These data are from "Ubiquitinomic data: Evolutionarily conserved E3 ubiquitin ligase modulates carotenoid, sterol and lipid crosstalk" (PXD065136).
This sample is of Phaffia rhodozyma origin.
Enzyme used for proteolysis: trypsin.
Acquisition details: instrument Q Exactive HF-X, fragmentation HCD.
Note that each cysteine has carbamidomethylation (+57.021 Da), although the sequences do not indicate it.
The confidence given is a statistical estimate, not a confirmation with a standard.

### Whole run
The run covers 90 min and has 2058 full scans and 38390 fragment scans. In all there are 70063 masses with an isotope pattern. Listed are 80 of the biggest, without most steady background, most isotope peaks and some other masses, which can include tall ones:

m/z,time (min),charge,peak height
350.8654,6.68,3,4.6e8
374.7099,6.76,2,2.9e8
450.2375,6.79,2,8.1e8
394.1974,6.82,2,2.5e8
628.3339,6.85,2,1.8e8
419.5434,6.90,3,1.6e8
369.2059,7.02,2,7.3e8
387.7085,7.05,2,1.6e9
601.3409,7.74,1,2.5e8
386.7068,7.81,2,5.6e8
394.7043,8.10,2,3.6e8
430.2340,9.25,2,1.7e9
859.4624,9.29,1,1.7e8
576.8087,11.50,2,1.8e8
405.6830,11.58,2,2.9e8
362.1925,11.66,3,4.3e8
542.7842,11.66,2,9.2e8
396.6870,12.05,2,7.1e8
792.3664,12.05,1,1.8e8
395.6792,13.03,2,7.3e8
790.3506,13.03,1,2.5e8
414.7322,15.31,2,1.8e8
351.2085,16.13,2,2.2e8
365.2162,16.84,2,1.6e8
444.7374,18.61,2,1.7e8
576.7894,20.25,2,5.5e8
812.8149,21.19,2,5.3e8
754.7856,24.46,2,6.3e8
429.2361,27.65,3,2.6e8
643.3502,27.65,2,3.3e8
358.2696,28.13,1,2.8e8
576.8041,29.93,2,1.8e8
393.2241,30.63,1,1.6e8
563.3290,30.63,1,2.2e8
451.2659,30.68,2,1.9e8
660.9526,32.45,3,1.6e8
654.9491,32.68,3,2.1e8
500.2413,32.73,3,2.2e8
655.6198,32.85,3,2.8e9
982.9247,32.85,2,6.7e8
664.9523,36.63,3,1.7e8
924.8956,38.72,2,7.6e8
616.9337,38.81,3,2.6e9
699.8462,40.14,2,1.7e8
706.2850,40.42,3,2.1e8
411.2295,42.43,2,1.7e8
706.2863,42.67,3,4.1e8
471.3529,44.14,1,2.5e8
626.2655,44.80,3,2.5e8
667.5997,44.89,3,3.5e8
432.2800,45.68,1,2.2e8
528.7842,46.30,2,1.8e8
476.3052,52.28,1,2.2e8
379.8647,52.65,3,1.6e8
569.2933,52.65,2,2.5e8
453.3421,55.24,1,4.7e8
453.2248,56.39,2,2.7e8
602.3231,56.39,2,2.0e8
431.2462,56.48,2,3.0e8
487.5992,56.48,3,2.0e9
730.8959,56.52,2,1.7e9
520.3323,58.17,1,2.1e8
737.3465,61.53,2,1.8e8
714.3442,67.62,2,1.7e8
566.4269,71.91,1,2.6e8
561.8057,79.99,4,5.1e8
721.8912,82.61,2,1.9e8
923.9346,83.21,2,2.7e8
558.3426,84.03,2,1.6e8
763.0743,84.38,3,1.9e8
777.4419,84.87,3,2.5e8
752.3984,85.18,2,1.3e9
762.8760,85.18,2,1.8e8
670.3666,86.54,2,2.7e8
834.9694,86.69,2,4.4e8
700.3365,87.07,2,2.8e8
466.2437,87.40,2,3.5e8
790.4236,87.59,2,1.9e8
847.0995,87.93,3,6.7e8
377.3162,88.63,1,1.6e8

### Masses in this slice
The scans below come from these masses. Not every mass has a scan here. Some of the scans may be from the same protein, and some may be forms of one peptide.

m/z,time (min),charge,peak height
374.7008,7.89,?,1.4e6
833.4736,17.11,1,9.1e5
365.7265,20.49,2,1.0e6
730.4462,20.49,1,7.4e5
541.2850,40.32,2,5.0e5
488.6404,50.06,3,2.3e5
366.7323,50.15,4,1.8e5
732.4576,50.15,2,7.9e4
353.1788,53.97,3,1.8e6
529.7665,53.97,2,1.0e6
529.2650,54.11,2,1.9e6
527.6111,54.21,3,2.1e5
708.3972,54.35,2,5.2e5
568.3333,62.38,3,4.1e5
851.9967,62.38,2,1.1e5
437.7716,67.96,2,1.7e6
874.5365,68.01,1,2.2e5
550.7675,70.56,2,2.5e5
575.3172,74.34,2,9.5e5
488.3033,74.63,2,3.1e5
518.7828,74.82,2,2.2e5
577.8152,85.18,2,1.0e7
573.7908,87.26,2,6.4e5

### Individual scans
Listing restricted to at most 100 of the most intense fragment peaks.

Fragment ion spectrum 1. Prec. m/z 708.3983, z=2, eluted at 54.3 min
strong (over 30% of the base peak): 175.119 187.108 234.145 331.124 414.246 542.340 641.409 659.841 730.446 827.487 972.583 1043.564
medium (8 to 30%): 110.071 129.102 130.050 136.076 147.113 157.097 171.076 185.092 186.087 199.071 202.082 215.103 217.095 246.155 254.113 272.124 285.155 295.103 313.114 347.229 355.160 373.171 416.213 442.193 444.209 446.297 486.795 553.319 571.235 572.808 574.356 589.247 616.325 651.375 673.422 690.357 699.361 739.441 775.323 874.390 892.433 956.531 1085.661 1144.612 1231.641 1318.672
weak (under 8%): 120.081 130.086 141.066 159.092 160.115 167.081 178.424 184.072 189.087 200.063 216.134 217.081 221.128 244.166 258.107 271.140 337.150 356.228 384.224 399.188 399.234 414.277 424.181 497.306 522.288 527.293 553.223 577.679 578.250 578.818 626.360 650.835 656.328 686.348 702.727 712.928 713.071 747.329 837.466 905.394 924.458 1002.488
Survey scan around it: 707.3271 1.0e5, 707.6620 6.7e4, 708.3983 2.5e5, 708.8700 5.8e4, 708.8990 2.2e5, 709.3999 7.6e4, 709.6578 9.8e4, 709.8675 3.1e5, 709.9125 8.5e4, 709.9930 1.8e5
Leading candidate: [+42.0106]-SSNIK[+114.0429]GVQVLSK
Confidence: firm
Other contenders: none close
Interpreted peaks:
- 129.10: y1-H2O
- 130.05: b1
- 130.09: y1-NH3
- 147.11: y1
- 189.09: a2
- 199.07: b2-H2O
- 216.13: y2-H2O
- 217.08: b2
- 234.15: y2
- 285.16: internal-GVQ
- 313.11: b3-H2O
- 331.12: b3
- 347.23: y3
- 384.22: internal-GVQV
- 399.23: internal-K[+114.0429]GV
- 416.21: a4
- 444.21: b4
- 446.30: y4
- 486.80: y8 2+
- 527.29: internal-NIK[+114.0429]G
- 574.36: y5
- 673.42: y6
- 686.35: b5
- 730.45: y7
- 972.58: y8
- 1085.66: y9

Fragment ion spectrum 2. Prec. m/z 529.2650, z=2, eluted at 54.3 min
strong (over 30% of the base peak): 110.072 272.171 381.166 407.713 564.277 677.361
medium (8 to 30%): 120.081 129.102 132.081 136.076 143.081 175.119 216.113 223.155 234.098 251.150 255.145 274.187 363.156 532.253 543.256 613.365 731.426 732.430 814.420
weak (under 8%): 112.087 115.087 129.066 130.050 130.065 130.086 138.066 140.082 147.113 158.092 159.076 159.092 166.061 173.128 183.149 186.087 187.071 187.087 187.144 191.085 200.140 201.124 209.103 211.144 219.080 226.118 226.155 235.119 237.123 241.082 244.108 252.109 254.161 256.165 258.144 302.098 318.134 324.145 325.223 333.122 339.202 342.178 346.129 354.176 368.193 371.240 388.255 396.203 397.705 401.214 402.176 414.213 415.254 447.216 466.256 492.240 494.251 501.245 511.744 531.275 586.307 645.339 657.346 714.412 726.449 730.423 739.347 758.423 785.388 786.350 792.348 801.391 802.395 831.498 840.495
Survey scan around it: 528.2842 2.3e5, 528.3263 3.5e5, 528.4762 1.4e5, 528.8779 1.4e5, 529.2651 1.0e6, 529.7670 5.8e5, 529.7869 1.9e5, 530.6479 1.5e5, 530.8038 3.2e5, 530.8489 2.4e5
Leading candidate: GWHLYEPR
Confidence: firm
Other contenders: none close
Interpreted peaks:
- 110.07: imm H
- 112.09: imm R-NH3
- 136.08: imm Y
- 158.09: y1-NH3
- 159.09: imm W
- 175.12: y1
- 216.11: a2
- 223.16: internal-HL-CO
- 244.11: b2
- 251.15: internal-HL
- 254.16: y2-H2O
- 255.15: y2-NH3
- 272.17: y2
- 324.15: internal-WH
- 363.16: b3-H2O
- 381.17: b3
- 401.21: y3
- 407.71: y6 2+
- 414.21: internal-HLY
- 466.26: a4
- 492.24: y7-NH3 2+
- 494.25: b4
- 564.28: y4
- 677.36: y5
- 786.35: b6
- 814.42: y6
Probably co-isolated: SMNLPQIQK [z=2] - y1 147.11, b2 219.08, b3 333.12, y3 388.26, b5 543.26, y5 613.37, y6 726.45, y7 840.50

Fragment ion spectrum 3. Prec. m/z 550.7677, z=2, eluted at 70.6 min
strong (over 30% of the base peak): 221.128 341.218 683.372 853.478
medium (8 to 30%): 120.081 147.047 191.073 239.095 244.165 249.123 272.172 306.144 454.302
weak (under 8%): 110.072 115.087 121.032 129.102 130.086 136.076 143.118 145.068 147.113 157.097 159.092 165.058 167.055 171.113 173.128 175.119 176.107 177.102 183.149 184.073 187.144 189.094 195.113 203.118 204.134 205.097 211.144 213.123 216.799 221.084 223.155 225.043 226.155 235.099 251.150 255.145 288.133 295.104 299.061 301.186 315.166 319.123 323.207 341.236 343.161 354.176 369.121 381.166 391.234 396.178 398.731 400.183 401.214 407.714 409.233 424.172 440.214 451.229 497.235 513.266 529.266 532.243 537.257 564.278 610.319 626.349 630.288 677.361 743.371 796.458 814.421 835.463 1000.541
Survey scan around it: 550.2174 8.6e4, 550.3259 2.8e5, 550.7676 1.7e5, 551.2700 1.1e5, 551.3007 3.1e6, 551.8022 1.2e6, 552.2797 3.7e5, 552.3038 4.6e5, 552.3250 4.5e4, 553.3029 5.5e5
Leading candidate: [+43.0058]-GWHLYEPR
Confidence: speculative
Other contenders: none close
Interpreted peaks:
- 110.07: imm H
- 136.08: imm Y
- 159.09: imm W
- 175.12: y1
- 255.15: y2-NH3
- 272.17: y2
- 396.18: a3
- 401.21: y3
- 407.71: y6 2+
- 424.17: b3
- 537.26: b4
- 564.28: y4
- 677.36: y5
- 814.42: y6

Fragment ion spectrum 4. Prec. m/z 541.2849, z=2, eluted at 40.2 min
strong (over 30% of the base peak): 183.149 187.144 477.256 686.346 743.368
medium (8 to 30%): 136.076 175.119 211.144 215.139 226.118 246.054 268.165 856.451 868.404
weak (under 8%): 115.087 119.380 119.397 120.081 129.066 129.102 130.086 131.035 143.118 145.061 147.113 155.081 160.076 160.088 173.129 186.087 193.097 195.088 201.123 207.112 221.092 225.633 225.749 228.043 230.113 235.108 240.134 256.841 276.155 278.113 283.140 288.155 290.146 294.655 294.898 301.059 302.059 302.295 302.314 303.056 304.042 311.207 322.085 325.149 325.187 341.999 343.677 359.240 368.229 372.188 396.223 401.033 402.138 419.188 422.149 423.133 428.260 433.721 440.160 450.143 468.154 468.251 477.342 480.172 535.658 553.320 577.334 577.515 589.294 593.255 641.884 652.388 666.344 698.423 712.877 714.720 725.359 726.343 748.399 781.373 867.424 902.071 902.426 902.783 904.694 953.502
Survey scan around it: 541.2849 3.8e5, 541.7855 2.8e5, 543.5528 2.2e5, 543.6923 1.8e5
Leading candidate: GAPIGPGLEDR
Confidence: firm
Other contenders: none close
Interpreted peaks:
- 129.07: b2
- 175.12: y1
- 226.12: b3
- 268.17: internal-PIG
- 290.15: y2
- 325.19: internal-IGPG
- 343.68: y6 2+
- 368.23: a5
- 372.19: y7 2+
- 396.22: b5
- 419.19: y3
- 468.25: y9-H2O 2+
- 477.26: y9 2+
- 589.29: y5
- 686.35: y6
- 725.36: y7-H2O
- 726.34: y7-NH3
- 743.37: y7
- 856.45: y8
- 953.50: y9

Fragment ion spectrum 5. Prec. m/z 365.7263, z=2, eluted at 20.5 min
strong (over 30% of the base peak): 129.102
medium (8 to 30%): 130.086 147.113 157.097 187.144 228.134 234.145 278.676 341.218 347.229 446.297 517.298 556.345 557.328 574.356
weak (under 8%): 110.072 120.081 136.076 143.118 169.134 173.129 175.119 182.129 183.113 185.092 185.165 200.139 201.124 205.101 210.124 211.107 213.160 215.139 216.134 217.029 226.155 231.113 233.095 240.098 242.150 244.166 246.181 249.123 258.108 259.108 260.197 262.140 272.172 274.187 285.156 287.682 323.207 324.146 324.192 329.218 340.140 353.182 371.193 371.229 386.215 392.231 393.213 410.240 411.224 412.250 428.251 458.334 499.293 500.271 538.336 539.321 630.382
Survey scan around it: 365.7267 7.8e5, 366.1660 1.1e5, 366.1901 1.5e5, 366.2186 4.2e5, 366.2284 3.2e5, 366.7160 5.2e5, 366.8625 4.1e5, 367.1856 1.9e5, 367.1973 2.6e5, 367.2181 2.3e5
Compared with scan 1, the neutral mass is about 685.34 Da lighter. Shared peaks include that scan's y1, y2, y3, y4 and y5.
Leading candidate: GVQVLSK
Confidence: good
Other contenders: none close
Interpreted peaks:
- 129.10: a2
- 130.09: y1-NH3
- 147.11: y1
- 157.10: b2
- 173.13: internal-LS-CO
- 183.11: internal-LS-H2O
- 185.17: internal-VL-CO
- 200.14: internal-VQ-CO
- 201.12: internal-LS
- 213.16: internal-VL
- 215.14: y4-NH3 2+
- 216.13: y2-H2O
- 228.13: internal-VQ
- 234.15: y2
- 278.68: y5-H2O 2+
- 285.16: b3
- 287.68: y5 2+
- 329.22: y3-H2O
- 341.22: internal-QVL
- 347.23: y3
- 428.25: internal-QVLS
- 446.30: y4
- 556.35: y5-H2O
- 557.33: y5-NH3
- 574.36: y5

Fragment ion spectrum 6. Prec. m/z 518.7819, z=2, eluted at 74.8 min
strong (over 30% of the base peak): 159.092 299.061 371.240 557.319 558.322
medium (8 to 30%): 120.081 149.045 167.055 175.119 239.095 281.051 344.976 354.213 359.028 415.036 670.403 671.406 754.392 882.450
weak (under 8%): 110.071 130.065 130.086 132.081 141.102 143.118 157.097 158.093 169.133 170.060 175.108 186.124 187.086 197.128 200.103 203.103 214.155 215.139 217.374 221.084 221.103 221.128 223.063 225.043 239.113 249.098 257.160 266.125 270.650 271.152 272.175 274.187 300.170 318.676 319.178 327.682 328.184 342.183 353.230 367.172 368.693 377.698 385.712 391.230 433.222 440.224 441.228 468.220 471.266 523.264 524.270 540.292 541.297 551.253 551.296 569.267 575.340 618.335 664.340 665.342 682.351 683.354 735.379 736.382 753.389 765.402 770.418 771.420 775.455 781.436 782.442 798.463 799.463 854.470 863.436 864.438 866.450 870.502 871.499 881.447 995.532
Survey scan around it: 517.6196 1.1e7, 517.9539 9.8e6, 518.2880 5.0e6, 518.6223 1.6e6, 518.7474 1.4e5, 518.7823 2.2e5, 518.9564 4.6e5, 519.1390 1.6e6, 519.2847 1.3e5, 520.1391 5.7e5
Leading candidate: GITFFGPAAR
Confidence: good
Other contenders: none close
Interpreted peaks:
- 120.08: imm F
- 143.12: a2
- 158.09: y1-NH3
- 175.12: y1
- 471.27: y5
- 618.34: y6
- 765.40: y7
- 866.45: y8
Probably co-isolated: TTQHTLAQIWPVR [z=3] - b2 203.10, y2 274.19, y3 371.24, b4 468.22, y4 557.32, b5 569.27, y5 670.40, b6 682.35, b7 753.39, y6 798.46, b8 881.45

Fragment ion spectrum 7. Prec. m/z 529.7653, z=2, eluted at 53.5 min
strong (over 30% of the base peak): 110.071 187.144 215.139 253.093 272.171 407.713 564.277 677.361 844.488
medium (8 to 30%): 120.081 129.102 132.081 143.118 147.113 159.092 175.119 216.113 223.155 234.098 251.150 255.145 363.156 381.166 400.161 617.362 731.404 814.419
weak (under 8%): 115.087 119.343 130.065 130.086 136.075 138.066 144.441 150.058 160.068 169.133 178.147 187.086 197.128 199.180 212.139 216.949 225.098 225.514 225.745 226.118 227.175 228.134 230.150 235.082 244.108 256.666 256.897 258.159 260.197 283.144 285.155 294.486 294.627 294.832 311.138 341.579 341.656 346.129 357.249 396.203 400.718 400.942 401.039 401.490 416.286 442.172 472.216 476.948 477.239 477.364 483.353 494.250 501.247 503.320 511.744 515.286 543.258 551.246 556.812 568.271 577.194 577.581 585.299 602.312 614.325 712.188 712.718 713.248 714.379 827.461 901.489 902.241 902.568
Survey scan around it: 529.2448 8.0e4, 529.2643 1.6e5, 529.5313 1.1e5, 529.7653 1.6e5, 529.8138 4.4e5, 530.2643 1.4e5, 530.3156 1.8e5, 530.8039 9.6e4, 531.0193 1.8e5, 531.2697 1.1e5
Leading candidate: GWHLYEPR picked at isotope +1
Confidence: good
Other contenders: none close
Interpreted peaks:
- 110.07: imm H
- 136.08: imm Y
- 159.09: imm W
- 175.12: y1
- 216.11: a2
- 244.11: b2
- 255.15: y2-NH3
- 272.17: y2
- 363.16: b3-H2O
- 381.17: b3
- 407.71: y6 2+
- 494.25: b4
- 543.26: internal-HLYE
- 564.28: y4
- 677.36: y5
- 814.42: y6

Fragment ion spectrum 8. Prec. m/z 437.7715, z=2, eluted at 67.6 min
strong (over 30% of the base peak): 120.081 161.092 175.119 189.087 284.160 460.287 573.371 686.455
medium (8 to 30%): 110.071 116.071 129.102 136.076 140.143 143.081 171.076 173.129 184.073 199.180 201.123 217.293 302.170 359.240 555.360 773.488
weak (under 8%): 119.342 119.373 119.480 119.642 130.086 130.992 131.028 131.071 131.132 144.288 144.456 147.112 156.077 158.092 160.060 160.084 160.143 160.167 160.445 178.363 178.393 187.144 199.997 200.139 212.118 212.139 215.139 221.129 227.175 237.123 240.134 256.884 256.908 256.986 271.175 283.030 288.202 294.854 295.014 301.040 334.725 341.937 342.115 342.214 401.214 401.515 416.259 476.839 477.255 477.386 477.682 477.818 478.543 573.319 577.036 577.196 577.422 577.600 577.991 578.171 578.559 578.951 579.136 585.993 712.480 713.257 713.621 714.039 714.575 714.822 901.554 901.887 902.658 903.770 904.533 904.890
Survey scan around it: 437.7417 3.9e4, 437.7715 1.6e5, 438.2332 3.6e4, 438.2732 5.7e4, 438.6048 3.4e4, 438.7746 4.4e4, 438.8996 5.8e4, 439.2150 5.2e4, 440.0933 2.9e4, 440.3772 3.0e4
Leading candidate: TSLLTALR
Confidence: firm
Other contenders: none close
Interpreted peaks:
- 158.09: y1-NH3
- 161.09: a2
- 171.08: b2-H2O
- 173.13: internal-SL-CO
- 175.12: y1
- 187.14: internal-LT-CO
- 189.09: b2
- 199.18: internal-LL-CO
- 201.12: internal-SL
- 215.14: internal-LT
- 227.18: internal-LL
- 271.18: y2-NH3
- 284.16: b3-H2O
- 288.20: y2
- 302.17: b3
- 334.73: y6-H2O 2+
- 342.21: y3-NH3
- 359.24: y3
- 460.29: y4
- 555.36: y5-H2O
- 573.37: y5
- 686.46: y6
- 773.49: y7

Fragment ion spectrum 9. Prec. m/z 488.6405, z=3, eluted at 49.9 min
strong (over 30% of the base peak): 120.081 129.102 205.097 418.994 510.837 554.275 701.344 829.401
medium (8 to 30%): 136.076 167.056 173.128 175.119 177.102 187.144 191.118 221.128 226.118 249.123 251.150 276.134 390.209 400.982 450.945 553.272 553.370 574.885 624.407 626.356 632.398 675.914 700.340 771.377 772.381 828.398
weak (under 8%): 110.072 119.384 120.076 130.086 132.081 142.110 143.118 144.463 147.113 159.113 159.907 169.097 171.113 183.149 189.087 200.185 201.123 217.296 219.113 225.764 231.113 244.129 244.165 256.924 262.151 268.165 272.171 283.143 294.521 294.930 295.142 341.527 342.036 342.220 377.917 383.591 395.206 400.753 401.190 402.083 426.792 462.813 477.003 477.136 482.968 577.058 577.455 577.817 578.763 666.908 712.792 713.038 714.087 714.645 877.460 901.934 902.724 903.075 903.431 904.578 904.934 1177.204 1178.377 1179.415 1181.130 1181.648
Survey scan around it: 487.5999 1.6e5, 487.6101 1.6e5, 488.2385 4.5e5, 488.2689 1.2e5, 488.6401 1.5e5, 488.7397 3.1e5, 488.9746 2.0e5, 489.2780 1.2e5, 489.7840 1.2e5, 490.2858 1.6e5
Leading candidate: LSDKPAVLLVRPR
Confidence: firm
Other contenders: none close
Interpreted peaks:
- 173.13: a2
- 175.12: y1
- 201.12: b2
- 272.17: y2
- 383.59: y10 3+
- 426.79: y7 2+
- 450.95: y12 3+
- 482.97: prec-NH3 3+
- 510.84: y9 2+
- 574.89: y10 2+
- 632.40: y11 2+
- 666.91: y12-H2O 2+
- 675.91: y12 2+
Probably co-isolated: FGAFYQSR [z=2] - b2 205.10, y2 262.15, b3 276.13, y3 390.21, y4 553.27, y5 700.34, y6 771.38, y7 828.40

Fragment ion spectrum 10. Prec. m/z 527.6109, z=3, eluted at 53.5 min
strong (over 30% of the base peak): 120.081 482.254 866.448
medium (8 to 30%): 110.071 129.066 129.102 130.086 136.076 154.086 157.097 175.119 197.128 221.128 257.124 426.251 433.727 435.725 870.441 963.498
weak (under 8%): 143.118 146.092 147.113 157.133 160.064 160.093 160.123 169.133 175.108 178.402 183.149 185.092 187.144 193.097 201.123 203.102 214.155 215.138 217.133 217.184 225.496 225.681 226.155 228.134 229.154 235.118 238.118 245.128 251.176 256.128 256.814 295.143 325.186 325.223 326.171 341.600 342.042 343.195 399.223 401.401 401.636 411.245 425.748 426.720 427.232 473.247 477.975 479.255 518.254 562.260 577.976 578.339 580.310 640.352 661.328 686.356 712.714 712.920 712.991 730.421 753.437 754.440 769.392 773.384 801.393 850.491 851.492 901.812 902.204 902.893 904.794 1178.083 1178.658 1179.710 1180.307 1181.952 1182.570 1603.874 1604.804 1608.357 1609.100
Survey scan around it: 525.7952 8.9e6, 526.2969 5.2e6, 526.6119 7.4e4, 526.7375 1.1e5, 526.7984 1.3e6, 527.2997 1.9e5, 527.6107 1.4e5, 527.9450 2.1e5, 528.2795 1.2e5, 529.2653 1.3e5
Leading candidate: GAQLTFPPETQHVR
Confidence: firm
Other contenders: none close
Interpreted peaks:
- 110.07: imm H
- 120.08: imm F
- 129.07: b2
- 175.12: y1
- 257.12: b3
- 325.19: internal-QLT-H2O
- 343.20: internal-QLT
- 411.25: y3
- 433.73: y7 2+
- 473.25: y8-H2O 2+
- 482.25: y8 2+
- 640.35: y5
- 769.39: y6
- 866.45: y7
- 963.50: y8

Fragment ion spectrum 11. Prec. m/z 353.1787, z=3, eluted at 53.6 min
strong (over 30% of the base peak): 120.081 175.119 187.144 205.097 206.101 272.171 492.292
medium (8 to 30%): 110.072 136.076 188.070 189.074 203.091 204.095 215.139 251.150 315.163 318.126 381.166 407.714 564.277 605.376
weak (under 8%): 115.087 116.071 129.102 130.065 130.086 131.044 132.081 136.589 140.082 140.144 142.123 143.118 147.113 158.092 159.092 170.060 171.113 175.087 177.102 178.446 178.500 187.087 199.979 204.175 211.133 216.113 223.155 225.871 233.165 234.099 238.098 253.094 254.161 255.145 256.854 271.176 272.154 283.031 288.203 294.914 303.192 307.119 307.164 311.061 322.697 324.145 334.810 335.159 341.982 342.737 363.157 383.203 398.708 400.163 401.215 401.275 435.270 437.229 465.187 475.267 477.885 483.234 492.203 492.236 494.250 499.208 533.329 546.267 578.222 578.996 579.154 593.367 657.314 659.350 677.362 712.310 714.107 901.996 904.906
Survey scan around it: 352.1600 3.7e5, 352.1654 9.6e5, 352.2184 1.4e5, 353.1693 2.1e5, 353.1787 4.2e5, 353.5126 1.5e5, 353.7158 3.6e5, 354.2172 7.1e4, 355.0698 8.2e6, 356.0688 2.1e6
The same neutral mass as scan 2, in a different charge state. Shared peaks include scan 2's b3, b4, y1, y2, y3, y4, y5 and y6 2+.
Leading candidate: GWHLYEPR
Confidence: firm
Other contenders: none close
Interpreted peaks:
- 110.07: imm H
- 136.08: imm Y
- 136.59: y2 2+
- 158.09: y1-NH3
- 159.09: imm W
- 175.12: y1
- 216.11: a2
- 254.16: y2-H2O
- 255.15: y2-NH3
- 272.17: y2
- 363.16: b3-H2O
- 381.17: b3
- 383.20: y3-H2O
- 398.71: y6-H2O 2+
- 401.22: y3
- 407.71: y6 2+
- 437.23: internal-WHL
- 492.24: y7-NH3 2+
- 494.25: b4
- 546.27: y4-H2O
- 564.28: y4
- 657.31: b5
- 659.35: y5-H2O
- 677.36: y5

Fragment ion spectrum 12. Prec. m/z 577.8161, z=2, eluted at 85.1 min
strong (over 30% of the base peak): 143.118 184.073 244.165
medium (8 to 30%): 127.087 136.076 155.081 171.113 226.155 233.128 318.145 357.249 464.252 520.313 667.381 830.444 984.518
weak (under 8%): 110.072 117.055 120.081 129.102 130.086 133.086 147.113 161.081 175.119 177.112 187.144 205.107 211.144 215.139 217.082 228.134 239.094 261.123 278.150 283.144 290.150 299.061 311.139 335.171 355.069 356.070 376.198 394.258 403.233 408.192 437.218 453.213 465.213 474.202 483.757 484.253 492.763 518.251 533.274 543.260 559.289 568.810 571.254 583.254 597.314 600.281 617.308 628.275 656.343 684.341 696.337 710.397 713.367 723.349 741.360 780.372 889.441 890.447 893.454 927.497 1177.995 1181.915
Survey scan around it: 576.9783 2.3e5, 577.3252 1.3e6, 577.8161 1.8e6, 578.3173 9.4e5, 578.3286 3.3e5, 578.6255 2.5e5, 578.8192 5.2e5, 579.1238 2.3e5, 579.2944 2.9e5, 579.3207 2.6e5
Leading candidate: GLGPYFYLPK
Confidence: firm
Other contenders: none close
Interpreted peaks:
- 120.08: imm F
- 127.09: internal-GP-CO
- 129.10: y1-H2O
- 130.09: y1-NH3
- 136.08: imm Y
- 143.12: a2
- 147.11: y1
- 155.08: internal-GP
- 171.11: b2
- 211.14: internal-LP
- 226.16: y2-H2O
- 228.13: b3
- 233.13: internal-PY-CO
- 244.17: y2
- 261.12: internal-PY
- 283.14: internal-YF-CO
- 311.14: internal-YF
- 318.15: internal-GPY
- 357.25: y3
- 408.19: internal-PYF
- 464.25: y7 2+
- 465.21: internal-GPYF
- 474.20: internal-YFY
- 484.25: y8-NH3 2+
- 492.76: y8 2+
- 520.31: y4
- 568.81: prec-H2O 2+
- 571.25: internal-PYFY
- 617.31: b6-H2O
- 667.38: y5
- 684.34: internal-PYFYL
- 780.37: b7-H2O
- 830.44: y6
- 893.45: b8-H2O
- 927.50: y7
- 984.52: y8

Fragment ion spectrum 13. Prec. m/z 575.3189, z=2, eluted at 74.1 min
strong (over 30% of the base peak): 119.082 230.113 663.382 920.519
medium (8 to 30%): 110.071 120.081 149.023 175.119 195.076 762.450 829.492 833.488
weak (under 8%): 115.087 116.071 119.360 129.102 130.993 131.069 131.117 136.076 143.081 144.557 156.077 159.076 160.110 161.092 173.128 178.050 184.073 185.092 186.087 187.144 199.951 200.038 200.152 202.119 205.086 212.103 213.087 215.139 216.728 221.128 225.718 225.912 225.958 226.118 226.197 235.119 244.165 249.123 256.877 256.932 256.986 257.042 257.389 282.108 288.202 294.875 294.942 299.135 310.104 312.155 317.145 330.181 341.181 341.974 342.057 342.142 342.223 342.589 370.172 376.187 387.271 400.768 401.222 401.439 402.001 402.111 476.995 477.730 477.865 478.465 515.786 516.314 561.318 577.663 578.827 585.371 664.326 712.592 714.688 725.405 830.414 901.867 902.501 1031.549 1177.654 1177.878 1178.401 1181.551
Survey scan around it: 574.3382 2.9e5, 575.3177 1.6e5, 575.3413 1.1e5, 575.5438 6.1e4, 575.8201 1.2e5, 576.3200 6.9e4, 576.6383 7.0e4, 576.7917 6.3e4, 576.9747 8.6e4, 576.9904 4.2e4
Leading candidate: TQSAVFEVLR
Confidence: firm
Other contenders: none close
Interpreted peaks:
- 120.08: imm F
- 159.08: internal-SA
- 175.12: y1
- 202.12: a2
- 212.10: b2-H2O
- 213.09: b2-NH3
- 230.11: b2
- 288.20: y2
- 299.14: b3-H2O
- 317.15: b3
- 370.17: b4-H2O
- 376.19: internal-VFE
- 387.27: y3
- 515.79: y9-H2O 2+
- 516.31: y4
- 663.38: y5
- 762.45: y6
- 833.49: y7
- 902.50: y8-H2O
- 920.52: y8
- 1031.55: y9-NH3

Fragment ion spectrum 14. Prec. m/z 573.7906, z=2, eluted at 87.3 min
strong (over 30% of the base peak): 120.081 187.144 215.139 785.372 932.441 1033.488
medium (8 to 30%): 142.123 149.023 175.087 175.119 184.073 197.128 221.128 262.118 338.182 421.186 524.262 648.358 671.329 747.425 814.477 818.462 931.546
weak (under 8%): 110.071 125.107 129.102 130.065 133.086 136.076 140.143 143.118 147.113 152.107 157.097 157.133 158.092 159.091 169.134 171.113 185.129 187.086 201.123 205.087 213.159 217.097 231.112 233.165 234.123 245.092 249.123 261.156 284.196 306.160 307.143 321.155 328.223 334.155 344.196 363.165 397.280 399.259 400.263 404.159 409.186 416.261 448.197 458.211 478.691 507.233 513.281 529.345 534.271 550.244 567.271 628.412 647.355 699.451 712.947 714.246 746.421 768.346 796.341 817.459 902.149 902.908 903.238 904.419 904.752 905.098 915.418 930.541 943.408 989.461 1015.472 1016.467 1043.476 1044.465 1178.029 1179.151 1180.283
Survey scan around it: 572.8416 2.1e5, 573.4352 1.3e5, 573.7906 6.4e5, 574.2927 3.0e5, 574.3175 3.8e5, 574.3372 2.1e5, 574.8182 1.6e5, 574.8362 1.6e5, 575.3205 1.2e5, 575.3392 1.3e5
Leading candidate: ITFNFWYR
Confidence: firm
Other contenders: none close
Interpreted peaks:
- 120.08: imm F
- 136.08: imm Y
- 158.09: y1-NH3
- 159.09: imm W
- 175.12: y1
- 187.14: a2
- 197.13: b2-H2O
- 215.14: b2
- 221.13: internal-TF-CO
- 231.11: internal-TF-H2O
- 234.12: internal-FN-CO
- 249.12: internal-TF
- 262.12: internal-FN
- 306.16: internal-FW-CO
- 321.16: y2-NH3
- 334.16: internal-FW
- 338.18: y2
- 344.20: b3-H2O
- 363.17: internal-TFN
- 409.19: internal-FNF
- 448.20: internal-NFW
- 458.21: y6-NH3 2+
- 507.23: y3-NH3
- 524.26: y3
- 671.33: y4
- 768.35: y5-NH3
- 785.37: y5
- 915.42: y6-NH3
- 932.44: y6
- 1015.47: y7-H2O
- 1016.47: y7-NH3
- 1033.49: y7

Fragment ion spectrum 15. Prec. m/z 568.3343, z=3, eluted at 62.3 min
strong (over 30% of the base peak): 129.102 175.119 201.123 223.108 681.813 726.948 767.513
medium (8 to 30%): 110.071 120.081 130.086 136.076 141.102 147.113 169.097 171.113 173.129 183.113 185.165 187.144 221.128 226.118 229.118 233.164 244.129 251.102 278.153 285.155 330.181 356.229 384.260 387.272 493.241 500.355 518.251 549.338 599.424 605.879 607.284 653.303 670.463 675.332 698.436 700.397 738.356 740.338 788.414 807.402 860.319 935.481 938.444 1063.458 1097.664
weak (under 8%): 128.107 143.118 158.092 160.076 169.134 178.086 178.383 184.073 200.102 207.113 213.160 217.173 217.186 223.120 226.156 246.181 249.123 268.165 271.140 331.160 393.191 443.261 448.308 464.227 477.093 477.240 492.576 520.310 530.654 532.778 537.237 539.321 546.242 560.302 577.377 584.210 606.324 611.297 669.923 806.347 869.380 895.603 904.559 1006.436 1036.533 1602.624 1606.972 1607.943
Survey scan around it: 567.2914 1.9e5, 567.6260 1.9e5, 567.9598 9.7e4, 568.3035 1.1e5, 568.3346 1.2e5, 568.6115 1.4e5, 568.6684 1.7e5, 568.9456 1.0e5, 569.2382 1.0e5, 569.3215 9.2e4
Leading candidate: SYK[+114.0429]LSDKPAVLLVR
Confidence: firm
Other contenders: none close
Interpreted peaks:
- 136.08: imm Y
- 158.09: y1-NH3
- 175.12: y1
- 223.11: a2
- 251.10: b2
- 268.17: internal-PAV
- 331.16: internal-SDK
- 384.26: y7 2+
- 387.27: y3
- 443.26: internal-K[+114.0429]LS
- 448.31: y8 2+
- 493.24: b3
- 500.36: y4
- 539.32: y13 3+
- 549.34: y10 2+
- 599.42: y5
- 605.88: y11 2+
- 606.32: b4
- 670.46: y6
- 726.95: y12 2+
- 767.51: y7
- 895.60: y8
- 1097.66: y10

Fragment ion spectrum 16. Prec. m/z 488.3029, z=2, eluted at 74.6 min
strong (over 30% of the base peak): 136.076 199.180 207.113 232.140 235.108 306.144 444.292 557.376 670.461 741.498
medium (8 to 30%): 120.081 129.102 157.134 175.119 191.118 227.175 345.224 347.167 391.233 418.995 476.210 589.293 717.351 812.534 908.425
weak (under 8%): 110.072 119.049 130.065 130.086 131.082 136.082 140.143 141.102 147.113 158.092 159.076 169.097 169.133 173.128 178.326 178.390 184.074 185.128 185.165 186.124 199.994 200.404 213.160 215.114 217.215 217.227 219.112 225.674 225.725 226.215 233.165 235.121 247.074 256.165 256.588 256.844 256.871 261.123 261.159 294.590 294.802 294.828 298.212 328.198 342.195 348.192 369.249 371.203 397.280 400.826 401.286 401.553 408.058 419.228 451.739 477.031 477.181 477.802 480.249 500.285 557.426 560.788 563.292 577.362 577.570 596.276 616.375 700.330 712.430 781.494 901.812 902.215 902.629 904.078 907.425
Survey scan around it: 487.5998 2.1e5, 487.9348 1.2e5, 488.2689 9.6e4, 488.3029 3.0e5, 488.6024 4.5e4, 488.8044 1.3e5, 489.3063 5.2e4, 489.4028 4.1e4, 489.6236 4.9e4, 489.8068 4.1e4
Leading candidate: YAAILVIGR
Confidence: firm
Other contenders: none close
Interpreted peaks:
- 136.08: imm Y
- 157.13: internal-AI-CO
- 158.09: y1-NH3
- 175.12: y1
- 185.13: internal-AI
- 185.17: internal-LV-CO
- 199.18: internal-IL-CO
- 207.11: a2
- 213.16: internal-LV
- 215.11: y2-NH3
- 227.18: internal-IL
- 232.14: y2
- 235.11: b2
- 256.17: internal-AAI
- 298.21: internal-AIL
- 306.14: b3
- 328.20: y3-NH3
- 345.22: y3
- 369.25: internal-AAIL
- 391.23: a4
- 397.28: internal-AILV
- 419.23: b4
- 444.29: y4
- 557.38: y5
- 670.46: y6
- 741.50: y7
- 812.53: y8

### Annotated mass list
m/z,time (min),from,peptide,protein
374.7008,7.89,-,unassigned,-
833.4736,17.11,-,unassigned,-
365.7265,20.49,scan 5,GVQVLSK,malate synthase (A0A0F7SWV3)
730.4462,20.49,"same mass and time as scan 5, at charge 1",GVQVLSK,malate synthase (A0A0F7SWV3)
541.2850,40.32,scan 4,GAPIGPGLEDR,malate synthase (A0A0F7SWV3)
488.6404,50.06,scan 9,LSDKPAVLLVRPR,malate synthase (A0A0F7SWV3)
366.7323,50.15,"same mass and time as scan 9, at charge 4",LSDKPAVLLVRPR,malate synthase (A0A0F7SWV3)
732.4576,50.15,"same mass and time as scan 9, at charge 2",LSDKPAVLLVRPR,malate synthase (A0A0F7SWV3)
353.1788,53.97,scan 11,GWHLYEPR,malate synthase (A0A0F7SWV3)
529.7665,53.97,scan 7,GWHLYEPR picked at isotope +1,malate synthase (A0A0F7SWV3)
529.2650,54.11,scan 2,GWHLYEPR,malate synthase (A0A0F7SWV3)
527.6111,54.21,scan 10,GAQLTFPPETQHVR,malate synthase (A0A0F7SWV3)
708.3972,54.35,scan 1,[+42.0106]-SSNIK[+114.0429]GVQVLSK,malate synthase (A0A0F7SWV3)
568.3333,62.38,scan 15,SYK[+114.0429]LSDKPAVLLVR,malate synthase (A0A0F7SWV3)
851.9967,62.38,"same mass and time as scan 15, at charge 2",SYK[+114.0429]LSDKPAVLLVR,malate synthase (A0A0F7SWV3)
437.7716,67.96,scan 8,TSLLTALR,Nuclear transport regulator (A0A0F7SK61)
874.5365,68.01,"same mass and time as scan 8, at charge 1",TSLLTALR,Nuclear transport regulator (A0A0F7SK61)
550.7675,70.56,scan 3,[+43.0058]-GWHLYEPR (only a guess),"malate synthase (A0A0F7SWV3), if the peptide is right"
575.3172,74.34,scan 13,TQSAVFEVLR,Nuclear transport regulator (A0A0F7SK61)
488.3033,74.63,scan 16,YAAILVIGR,Nuclear transport regulator (A0A0F7SK61)
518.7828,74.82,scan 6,GITFFGPAAR,Nuclear transport regulator (A0A0F7SK61)
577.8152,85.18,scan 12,GLGPYFYLPK,malate synthase (A0A0F7SWV3)
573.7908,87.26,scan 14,ITFNFWYR,Nuclear transport regulator (A0A0F7SK61)

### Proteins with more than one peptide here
- Scans 1, 2, 4, 5, 7, 9, 10, 11, 12 and 15: 8 peptides of malate synthase (A0A0F7SWV3, Phaffia rhodozyma). These scans cover residues 274-285, 330-343, 350-360, 422-445 and 475-484 of its 809 residues. Scan 3 may belong here too.
- Scans 6, 8, 13, 14 and 16: 5 peptides of Nuclear transport regulator (A0A0F7SK61, Phaffia rhodozyma). These scans cover residues 88-95, 228-237, 365-372, 513-521 and 704-713 of its 996 residues.